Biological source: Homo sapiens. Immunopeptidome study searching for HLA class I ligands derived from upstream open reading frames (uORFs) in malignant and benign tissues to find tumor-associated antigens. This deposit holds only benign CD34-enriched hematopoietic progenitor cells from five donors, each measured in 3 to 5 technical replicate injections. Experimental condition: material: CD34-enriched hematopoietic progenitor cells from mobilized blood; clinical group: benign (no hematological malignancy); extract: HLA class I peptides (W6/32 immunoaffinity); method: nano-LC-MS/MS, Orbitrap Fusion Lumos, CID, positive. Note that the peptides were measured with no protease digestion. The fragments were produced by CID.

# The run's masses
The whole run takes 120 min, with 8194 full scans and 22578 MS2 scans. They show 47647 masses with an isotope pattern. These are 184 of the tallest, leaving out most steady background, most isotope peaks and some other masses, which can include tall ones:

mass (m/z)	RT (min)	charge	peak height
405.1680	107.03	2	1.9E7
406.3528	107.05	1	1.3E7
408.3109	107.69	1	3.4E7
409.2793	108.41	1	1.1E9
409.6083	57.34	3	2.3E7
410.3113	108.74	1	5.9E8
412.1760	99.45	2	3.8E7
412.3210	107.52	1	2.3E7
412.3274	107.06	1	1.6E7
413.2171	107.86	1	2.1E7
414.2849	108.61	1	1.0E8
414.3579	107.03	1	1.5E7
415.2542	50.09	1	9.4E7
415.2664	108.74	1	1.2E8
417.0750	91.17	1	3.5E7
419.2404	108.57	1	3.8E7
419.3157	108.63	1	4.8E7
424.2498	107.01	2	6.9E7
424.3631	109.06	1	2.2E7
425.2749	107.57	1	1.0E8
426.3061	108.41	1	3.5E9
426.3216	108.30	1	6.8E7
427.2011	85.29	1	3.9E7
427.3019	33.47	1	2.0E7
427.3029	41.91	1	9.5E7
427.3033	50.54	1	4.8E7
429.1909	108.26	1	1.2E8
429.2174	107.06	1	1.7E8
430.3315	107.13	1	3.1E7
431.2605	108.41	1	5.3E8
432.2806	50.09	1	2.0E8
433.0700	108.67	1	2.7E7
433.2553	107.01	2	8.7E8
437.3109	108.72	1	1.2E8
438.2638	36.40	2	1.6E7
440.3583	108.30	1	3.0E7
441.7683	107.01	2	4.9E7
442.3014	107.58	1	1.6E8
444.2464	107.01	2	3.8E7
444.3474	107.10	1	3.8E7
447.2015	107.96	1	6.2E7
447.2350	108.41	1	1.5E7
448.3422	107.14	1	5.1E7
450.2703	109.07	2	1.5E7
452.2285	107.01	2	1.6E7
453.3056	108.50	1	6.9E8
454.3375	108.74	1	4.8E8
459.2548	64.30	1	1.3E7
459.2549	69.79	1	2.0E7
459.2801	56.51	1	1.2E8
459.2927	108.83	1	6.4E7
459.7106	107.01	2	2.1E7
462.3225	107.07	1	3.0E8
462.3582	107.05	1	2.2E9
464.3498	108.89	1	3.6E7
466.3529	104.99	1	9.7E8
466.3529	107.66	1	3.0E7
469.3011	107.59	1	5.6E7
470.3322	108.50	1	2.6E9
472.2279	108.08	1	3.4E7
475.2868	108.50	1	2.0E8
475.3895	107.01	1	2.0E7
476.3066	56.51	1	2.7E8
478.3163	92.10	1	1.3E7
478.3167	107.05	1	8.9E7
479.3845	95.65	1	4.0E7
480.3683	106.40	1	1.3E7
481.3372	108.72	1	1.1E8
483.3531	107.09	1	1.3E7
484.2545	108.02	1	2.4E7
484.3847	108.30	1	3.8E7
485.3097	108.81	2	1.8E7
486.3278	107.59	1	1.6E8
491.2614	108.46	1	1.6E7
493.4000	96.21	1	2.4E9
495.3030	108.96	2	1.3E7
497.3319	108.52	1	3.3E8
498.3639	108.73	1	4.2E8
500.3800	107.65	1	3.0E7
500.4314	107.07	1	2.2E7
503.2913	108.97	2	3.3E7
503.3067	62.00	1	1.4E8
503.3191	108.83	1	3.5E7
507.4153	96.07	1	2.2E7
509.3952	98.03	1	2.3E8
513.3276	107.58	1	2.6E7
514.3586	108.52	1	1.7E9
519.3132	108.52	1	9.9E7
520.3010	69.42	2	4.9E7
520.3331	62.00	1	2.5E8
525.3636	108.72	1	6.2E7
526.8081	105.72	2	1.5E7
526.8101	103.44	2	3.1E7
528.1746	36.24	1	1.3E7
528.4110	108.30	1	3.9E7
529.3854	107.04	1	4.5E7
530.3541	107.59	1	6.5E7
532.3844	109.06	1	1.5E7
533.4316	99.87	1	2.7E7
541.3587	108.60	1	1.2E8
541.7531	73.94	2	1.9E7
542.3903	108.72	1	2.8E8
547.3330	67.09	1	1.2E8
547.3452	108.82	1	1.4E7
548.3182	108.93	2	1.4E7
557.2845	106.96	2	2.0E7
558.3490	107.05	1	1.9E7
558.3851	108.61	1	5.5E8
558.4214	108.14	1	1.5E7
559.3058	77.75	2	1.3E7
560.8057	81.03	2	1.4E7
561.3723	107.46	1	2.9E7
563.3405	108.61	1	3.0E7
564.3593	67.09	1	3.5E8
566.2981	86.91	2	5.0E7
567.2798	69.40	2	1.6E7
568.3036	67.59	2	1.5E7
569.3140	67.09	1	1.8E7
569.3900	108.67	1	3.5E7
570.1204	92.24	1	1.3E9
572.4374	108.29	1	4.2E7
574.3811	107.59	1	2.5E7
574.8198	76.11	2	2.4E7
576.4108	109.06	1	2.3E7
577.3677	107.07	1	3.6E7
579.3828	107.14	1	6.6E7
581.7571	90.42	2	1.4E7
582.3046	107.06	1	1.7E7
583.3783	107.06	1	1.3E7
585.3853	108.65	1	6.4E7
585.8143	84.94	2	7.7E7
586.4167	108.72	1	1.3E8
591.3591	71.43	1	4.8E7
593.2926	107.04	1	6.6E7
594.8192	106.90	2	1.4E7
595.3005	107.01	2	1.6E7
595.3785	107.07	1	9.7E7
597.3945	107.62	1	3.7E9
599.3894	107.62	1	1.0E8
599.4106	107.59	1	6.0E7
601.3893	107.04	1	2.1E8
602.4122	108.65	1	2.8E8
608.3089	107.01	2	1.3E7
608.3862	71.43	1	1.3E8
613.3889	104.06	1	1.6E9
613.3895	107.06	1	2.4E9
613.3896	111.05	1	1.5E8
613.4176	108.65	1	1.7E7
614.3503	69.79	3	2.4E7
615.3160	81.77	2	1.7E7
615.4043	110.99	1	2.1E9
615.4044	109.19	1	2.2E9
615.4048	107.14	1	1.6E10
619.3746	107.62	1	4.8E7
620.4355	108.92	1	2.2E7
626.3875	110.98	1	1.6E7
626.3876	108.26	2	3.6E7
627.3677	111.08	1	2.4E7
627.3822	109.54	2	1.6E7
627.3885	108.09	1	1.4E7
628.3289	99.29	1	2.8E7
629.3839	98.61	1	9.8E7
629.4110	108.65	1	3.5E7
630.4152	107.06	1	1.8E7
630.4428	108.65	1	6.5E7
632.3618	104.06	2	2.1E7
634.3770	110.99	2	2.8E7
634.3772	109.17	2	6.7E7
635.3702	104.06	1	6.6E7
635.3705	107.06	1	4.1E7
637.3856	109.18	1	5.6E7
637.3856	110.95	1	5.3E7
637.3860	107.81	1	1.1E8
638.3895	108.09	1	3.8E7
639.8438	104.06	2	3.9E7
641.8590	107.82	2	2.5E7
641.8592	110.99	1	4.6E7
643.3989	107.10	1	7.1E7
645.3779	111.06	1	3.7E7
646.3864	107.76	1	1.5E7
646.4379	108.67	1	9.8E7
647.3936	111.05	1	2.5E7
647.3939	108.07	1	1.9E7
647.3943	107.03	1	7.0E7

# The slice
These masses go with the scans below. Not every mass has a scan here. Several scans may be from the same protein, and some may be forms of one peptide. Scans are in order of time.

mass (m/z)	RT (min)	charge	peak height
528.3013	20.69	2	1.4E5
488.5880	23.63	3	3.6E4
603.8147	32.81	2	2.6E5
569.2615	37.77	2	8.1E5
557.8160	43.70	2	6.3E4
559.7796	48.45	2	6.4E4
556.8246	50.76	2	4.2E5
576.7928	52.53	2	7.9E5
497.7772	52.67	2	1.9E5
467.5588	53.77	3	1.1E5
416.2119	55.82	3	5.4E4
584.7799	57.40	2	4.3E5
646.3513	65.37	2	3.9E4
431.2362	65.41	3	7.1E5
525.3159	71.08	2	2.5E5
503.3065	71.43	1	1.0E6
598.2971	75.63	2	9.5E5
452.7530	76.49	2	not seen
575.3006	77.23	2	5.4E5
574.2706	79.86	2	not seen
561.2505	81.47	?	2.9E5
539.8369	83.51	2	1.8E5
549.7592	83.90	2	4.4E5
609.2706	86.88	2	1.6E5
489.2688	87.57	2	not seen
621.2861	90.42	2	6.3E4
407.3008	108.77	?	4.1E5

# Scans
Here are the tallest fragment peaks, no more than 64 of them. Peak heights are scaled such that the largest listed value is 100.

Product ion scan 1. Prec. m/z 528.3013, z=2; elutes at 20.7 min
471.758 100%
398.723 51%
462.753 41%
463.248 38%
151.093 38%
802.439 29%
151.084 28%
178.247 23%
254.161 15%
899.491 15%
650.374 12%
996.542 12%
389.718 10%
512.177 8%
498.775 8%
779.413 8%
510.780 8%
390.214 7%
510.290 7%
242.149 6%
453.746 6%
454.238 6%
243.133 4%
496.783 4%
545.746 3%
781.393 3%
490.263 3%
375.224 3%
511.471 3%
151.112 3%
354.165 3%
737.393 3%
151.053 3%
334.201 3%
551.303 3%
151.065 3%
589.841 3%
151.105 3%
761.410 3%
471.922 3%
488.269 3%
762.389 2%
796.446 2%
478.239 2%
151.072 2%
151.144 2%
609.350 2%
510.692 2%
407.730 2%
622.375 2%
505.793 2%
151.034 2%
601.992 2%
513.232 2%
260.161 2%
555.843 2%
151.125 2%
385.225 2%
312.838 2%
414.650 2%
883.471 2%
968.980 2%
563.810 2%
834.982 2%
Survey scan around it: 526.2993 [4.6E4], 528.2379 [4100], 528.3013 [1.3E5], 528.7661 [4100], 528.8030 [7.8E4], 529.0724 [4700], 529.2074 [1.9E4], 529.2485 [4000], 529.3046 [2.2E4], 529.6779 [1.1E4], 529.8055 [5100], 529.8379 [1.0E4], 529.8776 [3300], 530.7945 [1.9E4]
What each peak is:
260.161  y2
488.269  y4
802.439  y7
899.491  y8
254.161  b2
334.201  b6^2+
796.446  b7
398.723  b7^2+
462.753  b8^2+
242.149  y2-H2O
243.133  y2-NH3
551.303  b5-NH3
650.374  b6-NH3
779.413  b7-NH3
389.718  b7-H2O^2+
390.214  b7-NH3^2+
453.746  b8-H2O^2+
454.238  b8-NH3^2+
Candidates, best first:
* RPRSAVEQL (prob. 99%)

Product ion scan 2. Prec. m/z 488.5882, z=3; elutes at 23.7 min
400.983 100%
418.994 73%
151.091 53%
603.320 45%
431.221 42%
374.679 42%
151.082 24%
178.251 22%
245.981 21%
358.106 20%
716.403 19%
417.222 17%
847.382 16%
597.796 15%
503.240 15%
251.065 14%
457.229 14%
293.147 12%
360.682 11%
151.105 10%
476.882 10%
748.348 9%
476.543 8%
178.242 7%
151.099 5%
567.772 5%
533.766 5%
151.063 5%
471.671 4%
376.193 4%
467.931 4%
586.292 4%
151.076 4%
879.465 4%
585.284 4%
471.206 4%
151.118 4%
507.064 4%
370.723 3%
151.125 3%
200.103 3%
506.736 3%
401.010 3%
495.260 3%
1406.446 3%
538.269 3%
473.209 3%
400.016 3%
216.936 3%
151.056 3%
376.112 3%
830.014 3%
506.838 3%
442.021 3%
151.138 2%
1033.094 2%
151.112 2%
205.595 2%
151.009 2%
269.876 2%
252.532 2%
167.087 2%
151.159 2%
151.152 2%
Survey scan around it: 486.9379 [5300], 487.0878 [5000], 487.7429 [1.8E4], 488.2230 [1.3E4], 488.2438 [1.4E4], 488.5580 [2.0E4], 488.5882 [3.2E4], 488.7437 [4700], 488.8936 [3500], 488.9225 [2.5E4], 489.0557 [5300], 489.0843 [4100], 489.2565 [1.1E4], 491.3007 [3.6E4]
What each peak is:
376.193  y3
603.320  y5
716.403  y6
879.465  y7
457.229  b3
585.284  b4
293.147  b4^2+
748.348  b5
374.679  b5^2+
431.221  b6^2+
473.209  y4-NH3
586.292  y5-NH3
495.260  y8-H2O^2+
Candidates, best first:
* RYHQYILNSNR (prob. 99%)

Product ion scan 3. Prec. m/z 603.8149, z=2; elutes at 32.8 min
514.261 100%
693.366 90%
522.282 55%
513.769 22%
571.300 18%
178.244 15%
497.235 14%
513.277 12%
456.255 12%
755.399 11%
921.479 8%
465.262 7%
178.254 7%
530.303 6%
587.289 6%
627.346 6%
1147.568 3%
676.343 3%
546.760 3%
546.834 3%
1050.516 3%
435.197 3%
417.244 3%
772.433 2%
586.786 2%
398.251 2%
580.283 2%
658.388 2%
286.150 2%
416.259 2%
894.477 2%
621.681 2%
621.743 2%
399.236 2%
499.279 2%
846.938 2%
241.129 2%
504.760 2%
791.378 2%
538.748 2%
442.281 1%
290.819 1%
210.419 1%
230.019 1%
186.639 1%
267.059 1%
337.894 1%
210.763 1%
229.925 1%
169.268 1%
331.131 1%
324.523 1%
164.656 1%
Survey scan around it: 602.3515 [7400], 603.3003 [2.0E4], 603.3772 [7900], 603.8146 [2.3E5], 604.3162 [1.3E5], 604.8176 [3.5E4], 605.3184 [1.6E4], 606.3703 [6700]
What each peak is:
580.283  y4
693.366  y5
921.479  y7
1050.516  y8
286.150  b2
399.236  b3
514.261  b4
627.346  b5
755.399  b6
456.255  b7^2+
513.277  b8^2+
435.197  y3-NH3
676.343  y5-NH3
497.235  b4-NH3
894.477  b7-NH3
504.760  b8-NH3^2+
398.251  internal-LQR
Candidates, best first:
* RELDLQRNY (prob. 99%)

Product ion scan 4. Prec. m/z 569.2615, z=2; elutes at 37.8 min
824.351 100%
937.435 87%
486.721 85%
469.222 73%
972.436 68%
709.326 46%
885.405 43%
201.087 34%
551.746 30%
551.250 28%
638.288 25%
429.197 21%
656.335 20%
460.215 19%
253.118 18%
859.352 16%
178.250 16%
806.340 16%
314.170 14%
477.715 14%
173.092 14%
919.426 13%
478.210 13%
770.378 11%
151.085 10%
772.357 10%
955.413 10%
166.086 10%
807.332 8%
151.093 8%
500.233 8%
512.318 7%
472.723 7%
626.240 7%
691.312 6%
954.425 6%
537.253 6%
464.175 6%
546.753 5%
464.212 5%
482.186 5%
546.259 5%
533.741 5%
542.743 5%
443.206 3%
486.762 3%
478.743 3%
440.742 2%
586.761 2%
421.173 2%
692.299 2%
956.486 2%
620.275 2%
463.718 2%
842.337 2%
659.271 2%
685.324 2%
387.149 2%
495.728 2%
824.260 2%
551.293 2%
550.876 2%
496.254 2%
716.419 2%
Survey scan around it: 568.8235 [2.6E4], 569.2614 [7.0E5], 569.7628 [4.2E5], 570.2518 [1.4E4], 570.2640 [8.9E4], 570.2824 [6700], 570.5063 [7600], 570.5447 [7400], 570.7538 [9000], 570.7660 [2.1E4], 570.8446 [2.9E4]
What each peak is:
166.086  y1
253.118  y2
482.186  y4
638.288  y5
709.326  y6
824.351  y7
937.435  y8
469.222  y8^2+
533.741  y9^2+
201.087  b2
314.170  b3
429.197  b4
500.233  b5
656.335  b6
770.378  b7
885.405  b8
443.206  b8^2+
972.436  b9
486.721  b9^2+
464.175  y4-H2O
620.275  y5-H2O
691.312  y6-H2O
692.299  y6-NH3
806.340  y7-H2O
807.332  y7-NH3
919.426  y8-H2O
460.215  y8-H2O^2+
954.425  b9-H2O
955.413  b9-NH3
477.715  b9-H2O^2+
478.210  b9-NH3^2+
173.092  a2
Candidates, best first:
* AEIDARNDSF (prob. 99%)

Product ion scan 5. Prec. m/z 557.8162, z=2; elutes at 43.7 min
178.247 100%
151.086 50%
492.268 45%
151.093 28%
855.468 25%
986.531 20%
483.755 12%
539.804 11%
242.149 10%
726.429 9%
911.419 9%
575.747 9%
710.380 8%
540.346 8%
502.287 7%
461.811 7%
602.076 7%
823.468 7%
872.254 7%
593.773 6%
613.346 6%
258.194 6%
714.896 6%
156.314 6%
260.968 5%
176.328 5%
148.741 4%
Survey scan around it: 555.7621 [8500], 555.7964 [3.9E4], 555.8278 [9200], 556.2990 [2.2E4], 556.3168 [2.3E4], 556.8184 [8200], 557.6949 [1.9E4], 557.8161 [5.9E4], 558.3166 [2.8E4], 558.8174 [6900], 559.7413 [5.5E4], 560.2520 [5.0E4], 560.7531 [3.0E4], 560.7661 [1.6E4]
What each peak is:
502.287  y4
710.380  y6
823.468  y7
986.531  y8
613.346  b5
726.429  b6
855.468  b7
492.268  b8^2+
242.149  y2-H2O
483.755  b8-NH3^2+
Candidates, best first:
* KYLAHLEQL (prob. 99%)

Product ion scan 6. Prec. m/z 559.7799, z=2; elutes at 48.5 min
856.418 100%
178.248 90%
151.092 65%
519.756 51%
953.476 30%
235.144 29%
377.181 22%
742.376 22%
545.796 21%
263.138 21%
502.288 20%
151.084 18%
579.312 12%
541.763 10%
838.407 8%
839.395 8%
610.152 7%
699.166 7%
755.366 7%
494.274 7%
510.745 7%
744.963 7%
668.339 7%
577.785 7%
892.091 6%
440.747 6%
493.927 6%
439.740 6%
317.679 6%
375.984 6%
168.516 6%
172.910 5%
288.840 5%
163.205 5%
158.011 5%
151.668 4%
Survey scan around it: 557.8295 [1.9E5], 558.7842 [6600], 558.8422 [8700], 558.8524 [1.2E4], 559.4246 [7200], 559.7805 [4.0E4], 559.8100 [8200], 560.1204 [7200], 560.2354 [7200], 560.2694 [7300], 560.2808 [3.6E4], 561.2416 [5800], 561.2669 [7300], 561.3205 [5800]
What each peak is:
579.312  y5
742.376  y6
856.418  y7
263.138  b2
377.181  b3
668.339  b5
755.366  b6
953.476  b8
838.407  y7-H2O
839.395  y7-NH3
235.144  a2
Candidates, best first:
* VYNYKSPTF (prob. 99%)

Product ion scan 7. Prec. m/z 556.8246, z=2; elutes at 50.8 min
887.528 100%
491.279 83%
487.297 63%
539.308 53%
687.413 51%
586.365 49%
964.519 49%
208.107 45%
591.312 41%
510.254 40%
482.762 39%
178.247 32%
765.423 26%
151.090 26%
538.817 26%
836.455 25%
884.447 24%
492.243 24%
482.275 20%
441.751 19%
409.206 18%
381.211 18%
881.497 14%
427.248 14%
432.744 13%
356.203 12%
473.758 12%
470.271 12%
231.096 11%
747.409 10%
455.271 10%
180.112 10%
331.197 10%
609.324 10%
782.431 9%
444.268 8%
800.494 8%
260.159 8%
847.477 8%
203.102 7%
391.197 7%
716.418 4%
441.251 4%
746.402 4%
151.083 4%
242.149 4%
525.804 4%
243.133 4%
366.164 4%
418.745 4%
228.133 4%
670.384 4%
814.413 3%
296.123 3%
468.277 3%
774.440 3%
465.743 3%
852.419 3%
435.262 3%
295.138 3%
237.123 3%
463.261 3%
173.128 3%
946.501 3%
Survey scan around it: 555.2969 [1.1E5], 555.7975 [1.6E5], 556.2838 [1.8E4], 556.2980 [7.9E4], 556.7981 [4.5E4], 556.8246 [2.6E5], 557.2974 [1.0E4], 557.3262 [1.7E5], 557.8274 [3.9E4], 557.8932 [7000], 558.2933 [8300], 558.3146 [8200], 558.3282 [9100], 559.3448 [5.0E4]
What each peak is:
260.159  y2
331.197  y3
487.297  y4
586.365  y5
687.413  y6
800.494  y7
887.528  y8
444.268  y8^2+
427.248  b8^2+
491.279  b9^2+
242.149  y2-H2O
243.133  y2-NH3
470.271  y4-NH3
670.384  y6-NH3
435.262  y8-H2O^2+
208.107  b2-H2O
295.138  b3-H2O
296.123  b3-NH3
409.206  b4-NH3
510.254  b5-NH3
609.324  b6-NH3
765.423  b7-NH3
836.455  b8-NH3
964.519  b9-NH3
482.275  b9-H2O^2+
482.762  b9-NH3^2+
356.203  internal-RAQ
455.271  internal-VRAQ
Candidates, best first:
* QPSLTVRAQL (prob. 99%)

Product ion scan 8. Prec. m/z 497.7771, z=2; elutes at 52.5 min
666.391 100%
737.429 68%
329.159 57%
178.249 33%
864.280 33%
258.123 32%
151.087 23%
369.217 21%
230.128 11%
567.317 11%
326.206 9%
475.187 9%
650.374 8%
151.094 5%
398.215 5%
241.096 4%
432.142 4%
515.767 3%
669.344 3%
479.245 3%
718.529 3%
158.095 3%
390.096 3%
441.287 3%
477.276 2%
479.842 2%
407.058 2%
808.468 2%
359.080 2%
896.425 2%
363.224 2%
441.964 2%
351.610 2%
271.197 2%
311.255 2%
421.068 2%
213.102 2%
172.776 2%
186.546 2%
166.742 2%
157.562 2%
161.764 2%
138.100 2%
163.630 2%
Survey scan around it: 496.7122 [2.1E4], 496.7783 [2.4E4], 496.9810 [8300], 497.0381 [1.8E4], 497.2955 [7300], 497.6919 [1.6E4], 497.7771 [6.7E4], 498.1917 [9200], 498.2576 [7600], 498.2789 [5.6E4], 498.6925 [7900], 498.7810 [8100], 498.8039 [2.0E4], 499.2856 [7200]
What each peak is:
567.317  y5
666.391  y6
737.429  y7
369.217  y7^2+
258.123  b2
329.159  b3
230.128  a2
Candidates, best first:
* AWAVVKSPH (prob. 90%)

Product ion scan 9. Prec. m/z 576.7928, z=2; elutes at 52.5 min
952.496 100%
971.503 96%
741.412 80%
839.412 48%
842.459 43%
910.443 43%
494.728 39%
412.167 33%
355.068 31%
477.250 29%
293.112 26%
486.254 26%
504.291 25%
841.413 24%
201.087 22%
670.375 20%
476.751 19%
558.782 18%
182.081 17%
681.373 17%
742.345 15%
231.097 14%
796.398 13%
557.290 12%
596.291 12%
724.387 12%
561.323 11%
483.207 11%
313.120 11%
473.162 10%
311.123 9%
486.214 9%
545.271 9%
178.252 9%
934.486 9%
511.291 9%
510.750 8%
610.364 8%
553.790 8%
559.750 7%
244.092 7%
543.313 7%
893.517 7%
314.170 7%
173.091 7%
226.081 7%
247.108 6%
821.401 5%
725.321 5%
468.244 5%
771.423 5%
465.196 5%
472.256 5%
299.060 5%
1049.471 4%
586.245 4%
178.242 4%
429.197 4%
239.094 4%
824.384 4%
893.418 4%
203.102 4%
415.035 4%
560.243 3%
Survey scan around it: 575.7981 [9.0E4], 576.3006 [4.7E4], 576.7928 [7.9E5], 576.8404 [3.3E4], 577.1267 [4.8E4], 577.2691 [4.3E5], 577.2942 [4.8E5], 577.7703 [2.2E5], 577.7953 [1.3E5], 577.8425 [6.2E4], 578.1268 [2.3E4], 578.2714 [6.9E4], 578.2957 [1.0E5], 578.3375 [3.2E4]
What each peak is:
182.081  y1
311.123  y2
412.167  y3
483.207  y4
596.291  y5
724.387  y6
839.412  y7
952.496  y8
476.751  y8^2+
201.087  b2
314.170  b3
429.197  b4
557.290  b5
670.375  b6
741.412  b7
842.459  b8
971.503  b9
486.254  b9^2+
293.112  y2-H2O
465.196  y4-H2O
821.401  y7-H2O
934.486  y8-H2O
477.250  b9-H2O^2+
173.091  a2
203.102  internal-TE-CO
231.097  internal-TE
Candidates, best first:
* AEIDKLATEY (prob. 99%)
Probable second peptide in the scan: NENDIRVM[Oxidation]F/2 at m/z 577.27, with b2 244.092, y2 313.120, b4 473.162, b5 586.245, y5 681.373, b6 742.345, y6 796.398, b7 841.413, y7 910.443

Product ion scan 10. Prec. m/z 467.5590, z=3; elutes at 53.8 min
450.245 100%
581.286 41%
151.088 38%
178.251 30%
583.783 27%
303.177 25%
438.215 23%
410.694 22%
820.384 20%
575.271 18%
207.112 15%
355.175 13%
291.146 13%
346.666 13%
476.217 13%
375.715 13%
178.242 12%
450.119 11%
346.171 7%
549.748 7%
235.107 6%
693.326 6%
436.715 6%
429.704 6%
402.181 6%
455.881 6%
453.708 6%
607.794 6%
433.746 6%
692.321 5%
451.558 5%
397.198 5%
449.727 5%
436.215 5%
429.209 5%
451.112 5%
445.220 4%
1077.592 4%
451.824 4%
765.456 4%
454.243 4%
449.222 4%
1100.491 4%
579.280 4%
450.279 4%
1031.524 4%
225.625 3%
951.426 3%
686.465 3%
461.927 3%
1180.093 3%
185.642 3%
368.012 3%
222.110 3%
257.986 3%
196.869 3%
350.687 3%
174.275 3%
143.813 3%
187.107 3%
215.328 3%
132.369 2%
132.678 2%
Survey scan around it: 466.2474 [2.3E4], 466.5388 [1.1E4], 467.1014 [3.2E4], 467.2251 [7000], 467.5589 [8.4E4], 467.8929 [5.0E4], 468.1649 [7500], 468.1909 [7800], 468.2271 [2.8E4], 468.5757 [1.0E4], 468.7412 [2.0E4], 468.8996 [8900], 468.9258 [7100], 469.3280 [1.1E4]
What each peak is:
303.177  y2
450.245  y3
225.625  y3^2+
581.286  y4
291.146  y4^2+
355.175  y5^2+
583.783  y9^2+
235.107  b2
692.321  b6
346.666  b6^2+
820.384  b7
410.694  b7^2+
951.426  b8
476.217  b8^2+
549.748  b9^2+
453.708  y7-NH3^2+
575.271  y9-NH3^2+
346.171  b3-NH3
402.181  b7-NH3^2+
207.112  a2
Candidates, best first:
* SFKDVDQMFQR (prob. 99%)

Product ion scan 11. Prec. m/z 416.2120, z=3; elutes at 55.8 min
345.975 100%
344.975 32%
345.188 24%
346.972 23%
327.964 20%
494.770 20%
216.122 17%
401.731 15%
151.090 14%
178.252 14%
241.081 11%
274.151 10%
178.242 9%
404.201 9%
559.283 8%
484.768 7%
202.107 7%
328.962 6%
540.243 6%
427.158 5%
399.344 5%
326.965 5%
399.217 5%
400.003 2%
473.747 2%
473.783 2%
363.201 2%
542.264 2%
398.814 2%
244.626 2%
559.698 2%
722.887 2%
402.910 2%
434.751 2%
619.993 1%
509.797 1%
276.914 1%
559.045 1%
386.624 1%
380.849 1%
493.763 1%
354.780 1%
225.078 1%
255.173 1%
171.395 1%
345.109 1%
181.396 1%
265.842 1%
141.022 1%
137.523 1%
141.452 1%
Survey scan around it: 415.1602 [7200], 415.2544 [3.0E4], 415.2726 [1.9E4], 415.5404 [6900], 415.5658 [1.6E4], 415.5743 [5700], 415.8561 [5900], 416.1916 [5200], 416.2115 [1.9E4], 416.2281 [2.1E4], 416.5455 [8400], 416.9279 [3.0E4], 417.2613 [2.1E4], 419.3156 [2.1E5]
What each peak is:
345.188  y5^2+
401.731  y6^2+
494.770  y7^2+
559.283  y8^2+
241.081  b2-H2O
427.158  b3-H2O
540.243  b4-H2O
473.747  b7-H2O^2+
Candidates, best first:
* EEWLRLHTY (prob. 99%)

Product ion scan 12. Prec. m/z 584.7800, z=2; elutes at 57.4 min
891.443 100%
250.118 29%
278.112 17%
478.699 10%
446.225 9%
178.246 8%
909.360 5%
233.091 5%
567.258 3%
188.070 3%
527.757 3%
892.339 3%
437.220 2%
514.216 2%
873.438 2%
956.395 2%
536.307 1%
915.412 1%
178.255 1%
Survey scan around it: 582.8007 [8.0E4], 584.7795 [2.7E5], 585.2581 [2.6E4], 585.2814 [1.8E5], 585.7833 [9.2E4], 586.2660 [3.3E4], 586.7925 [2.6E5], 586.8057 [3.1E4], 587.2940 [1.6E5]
What each peak is:
536.307  y4
891.443  y7
446.225  y7^2+
527.757  y8^2+
278.112  b2
909.360  b7
873.438  y7-H2O
437.220  y7-H2O^2+
892.339  b7-NH3
250.118  a2
Candidates, best first:
* NYPEEFEKL (prob. 99%)

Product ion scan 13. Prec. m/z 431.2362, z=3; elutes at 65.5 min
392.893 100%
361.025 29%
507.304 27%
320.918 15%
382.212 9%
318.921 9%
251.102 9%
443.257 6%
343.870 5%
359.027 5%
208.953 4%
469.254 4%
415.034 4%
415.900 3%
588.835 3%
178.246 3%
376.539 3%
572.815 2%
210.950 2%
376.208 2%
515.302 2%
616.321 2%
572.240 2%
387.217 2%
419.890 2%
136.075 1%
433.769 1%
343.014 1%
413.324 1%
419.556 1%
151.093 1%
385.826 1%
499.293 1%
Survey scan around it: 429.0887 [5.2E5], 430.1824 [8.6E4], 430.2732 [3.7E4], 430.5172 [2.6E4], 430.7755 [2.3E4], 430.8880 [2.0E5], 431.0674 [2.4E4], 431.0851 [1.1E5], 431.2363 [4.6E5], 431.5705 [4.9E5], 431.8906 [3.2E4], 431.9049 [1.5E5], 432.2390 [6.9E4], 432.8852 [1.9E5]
What each peak is:
469.254  y3
616.321  y4
443.257  y6^2+
507.304  y7^2+
588.835  y8^2+
392.893  y8^3+
251.102  a2
136.075  Y immonium
Candidates, best first:
* DYKRLFFRF (prob. 99%)

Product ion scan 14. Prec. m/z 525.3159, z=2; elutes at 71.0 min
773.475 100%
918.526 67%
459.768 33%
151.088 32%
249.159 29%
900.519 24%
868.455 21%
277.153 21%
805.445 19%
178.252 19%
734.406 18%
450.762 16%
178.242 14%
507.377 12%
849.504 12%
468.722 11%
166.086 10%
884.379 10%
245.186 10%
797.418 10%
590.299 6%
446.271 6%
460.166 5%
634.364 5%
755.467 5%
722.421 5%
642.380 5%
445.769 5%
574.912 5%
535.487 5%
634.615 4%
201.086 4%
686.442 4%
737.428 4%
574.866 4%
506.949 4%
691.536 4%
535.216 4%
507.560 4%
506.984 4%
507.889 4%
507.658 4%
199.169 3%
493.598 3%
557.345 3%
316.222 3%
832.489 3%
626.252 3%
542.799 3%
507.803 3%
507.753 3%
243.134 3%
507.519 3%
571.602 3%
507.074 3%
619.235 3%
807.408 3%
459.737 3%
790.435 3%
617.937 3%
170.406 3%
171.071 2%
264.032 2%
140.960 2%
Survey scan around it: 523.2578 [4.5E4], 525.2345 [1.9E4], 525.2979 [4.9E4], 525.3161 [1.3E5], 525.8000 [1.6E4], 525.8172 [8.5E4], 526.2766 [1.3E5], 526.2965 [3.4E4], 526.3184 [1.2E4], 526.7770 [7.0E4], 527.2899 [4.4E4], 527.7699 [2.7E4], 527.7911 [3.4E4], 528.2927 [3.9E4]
What each peak is:
245.186  y2
316.222  y3
686.442  y6
773.475  y7
277.153  b2
734.406  b6
805.445  b7
918.526  b8
459.768  b8^2+
755.467  y7-H2O
900.519  b8-H2O
450.762  b8-H2O^2+
249.159  a2
201.086  internal-EA
243.134  internal-IE
Candidates, best first:
* LYSKIEALL (prob. 99%)

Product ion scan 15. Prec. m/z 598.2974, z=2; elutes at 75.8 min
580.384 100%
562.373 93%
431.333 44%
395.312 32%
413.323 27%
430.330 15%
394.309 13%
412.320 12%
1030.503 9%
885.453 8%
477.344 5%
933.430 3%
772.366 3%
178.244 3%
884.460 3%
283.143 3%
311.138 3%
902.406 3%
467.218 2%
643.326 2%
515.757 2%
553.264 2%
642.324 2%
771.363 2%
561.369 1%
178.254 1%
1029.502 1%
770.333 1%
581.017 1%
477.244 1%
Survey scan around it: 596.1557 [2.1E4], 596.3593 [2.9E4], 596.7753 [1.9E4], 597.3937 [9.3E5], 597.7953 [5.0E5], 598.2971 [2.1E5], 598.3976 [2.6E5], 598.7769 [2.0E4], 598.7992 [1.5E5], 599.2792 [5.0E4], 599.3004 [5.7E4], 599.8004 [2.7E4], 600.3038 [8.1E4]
What each peak is:
643.326  y5
553.264  b5
902.406  b8
1030.503  b9
515.757  b9^2+
Candidates, best first:
* LPNNNHPDKF (prob. 30%)
* FYELVEPAEV (prob. 10%)
Another sequence also explains some of the peaks.

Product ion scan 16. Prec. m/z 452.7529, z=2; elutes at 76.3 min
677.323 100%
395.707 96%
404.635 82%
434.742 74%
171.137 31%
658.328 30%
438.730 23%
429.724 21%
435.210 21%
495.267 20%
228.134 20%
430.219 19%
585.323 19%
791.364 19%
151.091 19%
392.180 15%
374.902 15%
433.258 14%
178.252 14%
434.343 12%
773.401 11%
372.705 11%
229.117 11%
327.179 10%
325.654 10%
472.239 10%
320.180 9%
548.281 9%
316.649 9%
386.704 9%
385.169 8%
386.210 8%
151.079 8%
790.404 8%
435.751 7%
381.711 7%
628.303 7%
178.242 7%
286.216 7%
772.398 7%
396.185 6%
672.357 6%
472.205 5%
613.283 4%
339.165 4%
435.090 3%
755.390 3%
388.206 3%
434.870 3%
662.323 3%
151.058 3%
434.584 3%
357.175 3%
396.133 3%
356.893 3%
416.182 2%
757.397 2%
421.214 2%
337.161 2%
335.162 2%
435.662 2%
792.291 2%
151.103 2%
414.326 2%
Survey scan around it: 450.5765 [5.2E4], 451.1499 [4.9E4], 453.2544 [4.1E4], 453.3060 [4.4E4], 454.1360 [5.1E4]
What each peak is:
320.180  y3
229.117  b2
472.239  b5
585.323  b6
672.357  b7
773.401  b8
755.390  b8-H2O
Candidates, best first:
* VESGVISTL (prob. 80%)
* KEDVISTL (prob. 5%)
Another sequence also explains some of the peaks.

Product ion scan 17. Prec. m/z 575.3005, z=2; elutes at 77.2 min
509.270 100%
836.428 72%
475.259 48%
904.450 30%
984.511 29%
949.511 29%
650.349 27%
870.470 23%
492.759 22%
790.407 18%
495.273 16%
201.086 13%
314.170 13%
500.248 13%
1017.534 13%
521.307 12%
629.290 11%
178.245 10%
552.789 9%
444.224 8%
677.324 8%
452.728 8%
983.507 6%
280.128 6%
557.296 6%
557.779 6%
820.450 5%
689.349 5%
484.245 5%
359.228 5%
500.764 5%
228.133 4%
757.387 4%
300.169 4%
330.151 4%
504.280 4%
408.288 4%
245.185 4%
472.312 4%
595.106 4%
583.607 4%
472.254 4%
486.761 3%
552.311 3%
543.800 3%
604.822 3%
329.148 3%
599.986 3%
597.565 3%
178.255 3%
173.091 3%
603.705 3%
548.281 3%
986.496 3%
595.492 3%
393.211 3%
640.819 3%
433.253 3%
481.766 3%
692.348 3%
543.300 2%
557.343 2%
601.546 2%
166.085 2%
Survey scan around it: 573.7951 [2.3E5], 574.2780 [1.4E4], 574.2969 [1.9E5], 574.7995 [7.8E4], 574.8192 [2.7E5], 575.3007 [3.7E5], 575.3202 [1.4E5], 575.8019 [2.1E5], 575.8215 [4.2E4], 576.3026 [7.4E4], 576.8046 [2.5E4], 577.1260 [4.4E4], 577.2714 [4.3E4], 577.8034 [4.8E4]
What each peak is:
166.085  y1
280.128  y2
393.211  y3
521.307  y4
650.349  y5
836.428  y6
949.511  y7
475.259  y7^2+
201.086  b2
314.170  b3
500.248  b4
629.290  b5
757.387  b6
870.470  b7
984.511  b8
492.759  b8^2+
504.280  y4-NH3
484.245  b8-NH3^2+
173.091  a2
472.254  a4
228.133  internal-LN
300.169  internal-IW
444.224  internal-WEK
Candidates, best first:
* AEIWEKLNF (prob. 99%)
Probable second peptide in the scan: RYLDEINLL/2 at m/z 574.82, with y2 245.185, y3 359.228, b3 433.253, y4 472.312, b4 548.281, b5 677.324, b6 790.407, b7 904.450, b8 1017.534

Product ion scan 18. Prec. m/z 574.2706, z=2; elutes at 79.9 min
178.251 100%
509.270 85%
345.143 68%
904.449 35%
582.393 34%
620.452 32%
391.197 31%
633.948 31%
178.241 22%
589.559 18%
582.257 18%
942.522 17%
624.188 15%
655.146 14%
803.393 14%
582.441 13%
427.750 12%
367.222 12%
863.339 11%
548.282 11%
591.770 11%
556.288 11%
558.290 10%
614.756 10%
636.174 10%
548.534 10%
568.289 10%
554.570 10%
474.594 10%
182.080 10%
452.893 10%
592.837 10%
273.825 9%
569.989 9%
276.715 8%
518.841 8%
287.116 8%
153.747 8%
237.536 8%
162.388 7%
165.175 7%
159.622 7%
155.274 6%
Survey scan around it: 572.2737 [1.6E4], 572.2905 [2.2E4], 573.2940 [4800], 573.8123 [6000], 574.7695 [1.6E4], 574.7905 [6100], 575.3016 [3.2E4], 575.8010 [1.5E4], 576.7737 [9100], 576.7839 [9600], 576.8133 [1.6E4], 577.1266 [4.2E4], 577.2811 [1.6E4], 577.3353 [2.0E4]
What each peak is:
182.080  y1
803.393  y6
904.449  y7
345.143  b3
Candidates, best first:
* NETM[Oxidation]LTLFY (prob. 85%)

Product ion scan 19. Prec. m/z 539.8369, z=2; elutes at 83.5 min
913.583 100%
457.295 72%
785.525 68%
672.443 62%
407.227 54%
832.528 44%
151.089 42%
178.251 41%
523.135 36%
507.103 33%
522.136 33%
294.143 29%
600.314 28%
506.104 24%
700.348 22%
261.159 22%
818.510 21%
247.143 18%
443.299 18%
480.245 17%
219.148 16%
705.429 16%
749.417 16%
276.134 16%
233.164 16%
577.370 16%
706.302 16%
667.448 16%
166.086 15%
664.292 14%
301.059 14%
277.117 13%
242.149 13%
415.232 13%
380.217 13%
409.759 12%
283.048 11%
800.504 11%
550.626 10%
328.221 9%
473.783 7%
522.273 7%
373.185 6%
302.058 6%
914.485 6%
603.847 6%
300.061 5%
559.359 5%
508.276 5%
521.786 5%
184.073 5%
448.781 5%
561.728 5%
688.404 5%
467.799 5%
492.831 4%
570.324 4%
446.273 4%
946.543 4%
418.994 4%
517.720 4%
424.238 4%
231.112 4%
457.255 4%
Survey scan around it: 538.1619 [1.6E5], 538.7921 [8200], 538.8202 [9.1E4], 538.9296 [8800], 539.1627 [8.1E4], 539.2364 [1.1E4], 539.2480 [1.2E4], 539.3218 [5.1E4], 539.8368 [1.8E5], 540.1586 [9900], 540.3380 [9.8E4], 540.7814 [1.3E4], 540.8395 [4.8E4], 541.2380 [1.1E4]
What each peak is:
166.086  y1
294.143  y2
407.227  y3
832.528  y7
247.143  b2
446.273  b4
559.359  b5
672.443  b6
785.525  b7
913.583  b8
457.295  b8^2+
276.134  y2-H2O
277.117  y2-NH3
448.781  b8-NH3^2+
219.148  a2
242.149  internal-IQ
Candidates, best first:
* VFAKILIQF (prob. 99%)
Probable second peptide in the scan: LFIQGKLLF/2 at m/z 539.84, with b2 261.159, y5 577.370, y6 705.429, b7 800.504, y7 818.510

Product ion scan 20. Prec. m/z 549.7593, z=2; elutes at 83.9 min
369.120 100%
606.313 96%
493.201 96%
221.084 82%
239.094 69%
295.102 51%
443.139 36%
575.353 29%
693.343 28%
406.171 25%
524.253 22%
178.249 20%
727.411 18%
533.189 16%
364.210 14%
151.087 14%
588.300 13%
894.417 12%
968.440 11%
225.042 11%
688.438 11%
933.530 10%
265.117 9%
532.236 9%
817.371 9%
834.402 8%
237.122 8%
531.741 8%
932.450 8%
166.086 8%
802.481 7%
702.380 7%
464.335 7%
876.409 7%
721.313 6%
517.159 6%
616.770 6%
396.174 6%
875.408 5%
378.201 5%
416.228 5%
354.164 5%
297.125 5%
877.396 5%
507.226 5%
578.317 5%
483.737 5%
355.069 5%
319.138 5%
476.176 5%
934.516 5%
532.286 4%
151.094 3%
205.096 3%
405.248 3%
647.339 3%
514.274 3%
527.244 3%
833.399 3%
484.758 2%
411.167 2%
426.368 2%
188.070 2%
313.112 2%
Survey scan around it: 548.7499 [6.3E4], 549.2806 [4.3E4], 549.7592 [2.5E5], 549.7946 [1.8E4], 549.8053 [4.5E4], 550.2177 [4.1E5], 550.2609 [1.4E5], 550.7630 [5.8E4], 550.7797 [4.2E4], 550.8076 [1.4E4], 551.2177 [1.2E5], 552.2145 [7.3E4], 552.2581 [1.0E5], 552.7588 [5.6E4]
What each peak is:
205.096  y1
319.138  y2
406.171  y3
493.201  y4
721.313  y6
834.402  y7
265.117  b2
378.201  b3
606.313  b5
693.343  b6
894.417  b8
476.176  y4-NH3
817.371  y7-NH3
588.300  b5-H2O
876.409  b8-H2O
877.396  b8-NH3
237.122  a2
578.317  a5
Candidates, best first:
* TYLDLSSNW (prob. 99%)

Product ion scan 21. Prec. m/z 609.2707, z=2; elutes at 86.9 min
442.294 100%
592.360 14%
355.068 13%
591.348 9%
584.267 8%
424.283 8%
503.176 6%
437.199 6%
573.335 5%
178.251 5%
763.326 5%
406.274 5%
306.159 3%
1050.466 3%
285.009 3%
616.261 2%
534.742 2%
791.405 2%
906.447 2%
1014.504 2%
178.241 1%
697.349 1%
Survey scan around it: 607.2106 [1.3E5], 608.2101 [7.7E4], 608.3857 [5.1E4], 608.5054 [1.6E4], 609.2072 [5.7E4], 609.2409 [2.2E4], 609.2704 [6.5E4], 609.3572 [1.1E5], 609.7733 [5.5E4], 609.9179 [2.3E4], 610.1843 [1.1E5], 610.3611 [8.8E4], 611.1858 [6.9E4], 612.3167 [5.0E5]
What each peak is:
306.159  y2
437.199  y3
584.267  y4
697.349  y5
534.742  b8^2+
503.176  b4-H2O
616.261  b5-H2O
763.326  b6-H2O
1050.466  b8-H2O
Candidates, best first:
* EEFDLFMRM (prob. 99%)

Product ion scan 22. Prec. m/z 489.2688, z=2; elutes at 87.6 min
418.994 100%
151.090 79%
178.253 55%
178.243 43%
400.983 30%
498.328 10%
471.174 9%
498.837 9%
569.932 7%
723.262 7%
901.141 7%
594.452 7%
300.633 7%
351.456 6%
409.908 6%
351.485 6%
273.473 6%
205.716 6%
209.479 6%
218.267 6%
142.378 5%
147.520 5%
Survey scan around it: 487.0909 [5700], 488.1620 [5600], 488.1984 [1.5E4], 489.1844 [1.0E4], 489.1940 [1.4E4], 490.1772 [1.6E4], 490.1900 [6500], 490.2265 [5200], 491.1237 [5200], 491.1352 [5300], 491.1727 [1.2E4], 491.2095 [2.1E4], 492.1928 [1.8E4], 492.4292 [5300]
What each peak is: nothing assigned
Candidates, best first: no reliable match

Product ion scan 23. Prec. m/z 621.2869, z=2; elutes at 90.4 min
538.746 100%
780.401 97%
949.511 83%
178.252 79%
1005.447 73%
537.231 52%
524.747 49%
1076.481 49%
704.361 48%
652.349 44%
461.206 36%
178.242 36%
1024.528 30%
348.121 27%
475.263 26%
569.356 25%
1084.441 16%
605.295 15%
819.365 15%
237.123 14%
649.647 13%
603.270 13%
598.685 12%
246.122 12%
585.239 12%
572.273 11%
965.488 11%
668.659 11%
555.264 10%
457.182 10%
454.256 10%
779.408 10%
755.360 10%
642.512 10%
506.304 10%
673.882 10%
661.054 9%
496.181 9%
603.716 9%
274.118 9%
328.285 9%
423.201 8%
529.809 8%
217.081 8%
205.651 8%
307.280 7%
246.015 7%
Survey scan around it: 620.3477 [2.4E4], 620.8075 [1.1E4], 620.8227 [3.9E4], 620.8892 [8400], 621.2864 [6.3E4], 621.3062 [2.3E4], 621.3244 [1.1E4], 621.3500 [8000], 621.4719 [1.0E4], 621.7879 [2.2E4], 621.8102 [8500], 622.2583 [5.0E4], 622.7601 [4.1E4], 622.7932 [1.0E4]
What each peak is:
237.123  y2
423.201  y3
779.408  y6
965.488  y7
819.365  b6
1005.447  b7
1076.481  b8
538.746  b8^2+
Candidates, best first:
* M[Oxidation]EWDKIWAF (prob. 98%)

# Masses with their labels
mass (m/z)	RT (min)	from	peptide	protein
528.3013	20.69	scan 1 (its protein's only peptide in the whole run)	RPRSAVEQL	PLEKHA5 (rests on one peptide)
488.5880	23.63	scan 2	RYHQYILNSNR	MAGED4
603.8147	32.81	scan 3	RELDLQRNY	NRROS
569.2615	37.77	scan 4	AEIDARNDSF	SPTBN1
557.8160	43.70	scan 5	KYLAHLEQL	GBP2
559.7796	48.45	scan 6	VYNYKSPTF	PRKCQ
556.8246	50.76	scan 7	QPSLTVRAQL	MAGED4
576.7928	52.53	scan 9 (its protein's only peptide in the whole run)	AEIDKLATEY	ING4 (rests on one peptide)
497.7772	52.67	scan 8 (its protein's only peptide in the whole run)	AWAVVKSPH	LRRC70 (rests on one peptide)
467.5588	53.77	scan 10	SFKDVDQMFQR	GBP2
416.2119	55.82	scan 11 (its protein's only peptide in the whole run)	EEWLRLHTY	VARS1 (rests on one peptide)
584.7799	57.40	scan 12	NYPEEFEKL	TRANK1
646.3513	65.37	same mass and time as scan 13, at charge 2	DYKRLFFRF	TRANK1
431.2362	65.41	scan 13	DYKRLFFRF	TRANK1
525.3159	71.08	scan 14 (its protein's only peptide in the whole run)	LYSKIEALL	MFSD1 (rests on one peptide)
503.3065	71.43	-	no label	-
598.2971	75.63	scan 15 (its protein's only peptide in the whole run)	LPNNNHPDKF (only a guess)	MINAR2, if the peptide is right (rests on one peptide)
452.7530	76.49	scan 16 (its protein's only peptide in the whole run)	VESGVISTL (uncertain)	ZNF397, if the peptide is right (rests on one peptide)
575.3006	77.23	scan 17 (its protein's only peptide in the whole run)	AEIWEKLNF	RSRC2 (rests on one peptide)
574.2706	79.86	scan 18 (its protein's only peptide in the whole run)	NETM[Oxidation]LTLFY	CATSPERG (rests on one peptide)
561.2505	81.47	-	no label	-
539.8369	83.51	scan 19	VFAKILIQF	SLC35B1
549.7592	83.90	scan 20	TYLDLSSNW	NRROS
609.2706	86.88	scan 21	EEFDLFMRM	SMARCA2 (or a close relative)
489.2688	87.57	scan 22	no label	-
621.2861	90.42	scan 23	M[Oxidation]EWDKIWAF	EPRS1
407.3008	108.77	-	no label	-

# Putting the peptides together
- Scans 2 and 7: 2 peptides of Melanoma-associated antigen D4 (MAGED4, Q96JG8). These scans cover residues 376-385 and 679-689 of its 741 residues.
- Scans 3 and 20: 2 peptides of Transforming growth factor beta activator LRRC33 (NRROS, Q86YC3). These scans cover residues 184-192 and 488-496 of its 692 residues.
- Scans 5 and 10: 2 peptides of Guanylate-binding protein 2 (GBP2, P32456). These scans cover residues 243-251 and 370-380 of its 591 residues.
- Scans 12 and 13: 2 peptides of TPR and ankyrin repeat-containing protein 1 (TRANK1, O15050). These scans cover residues 2298-2306 and 2381-2389 of its 2925 residues.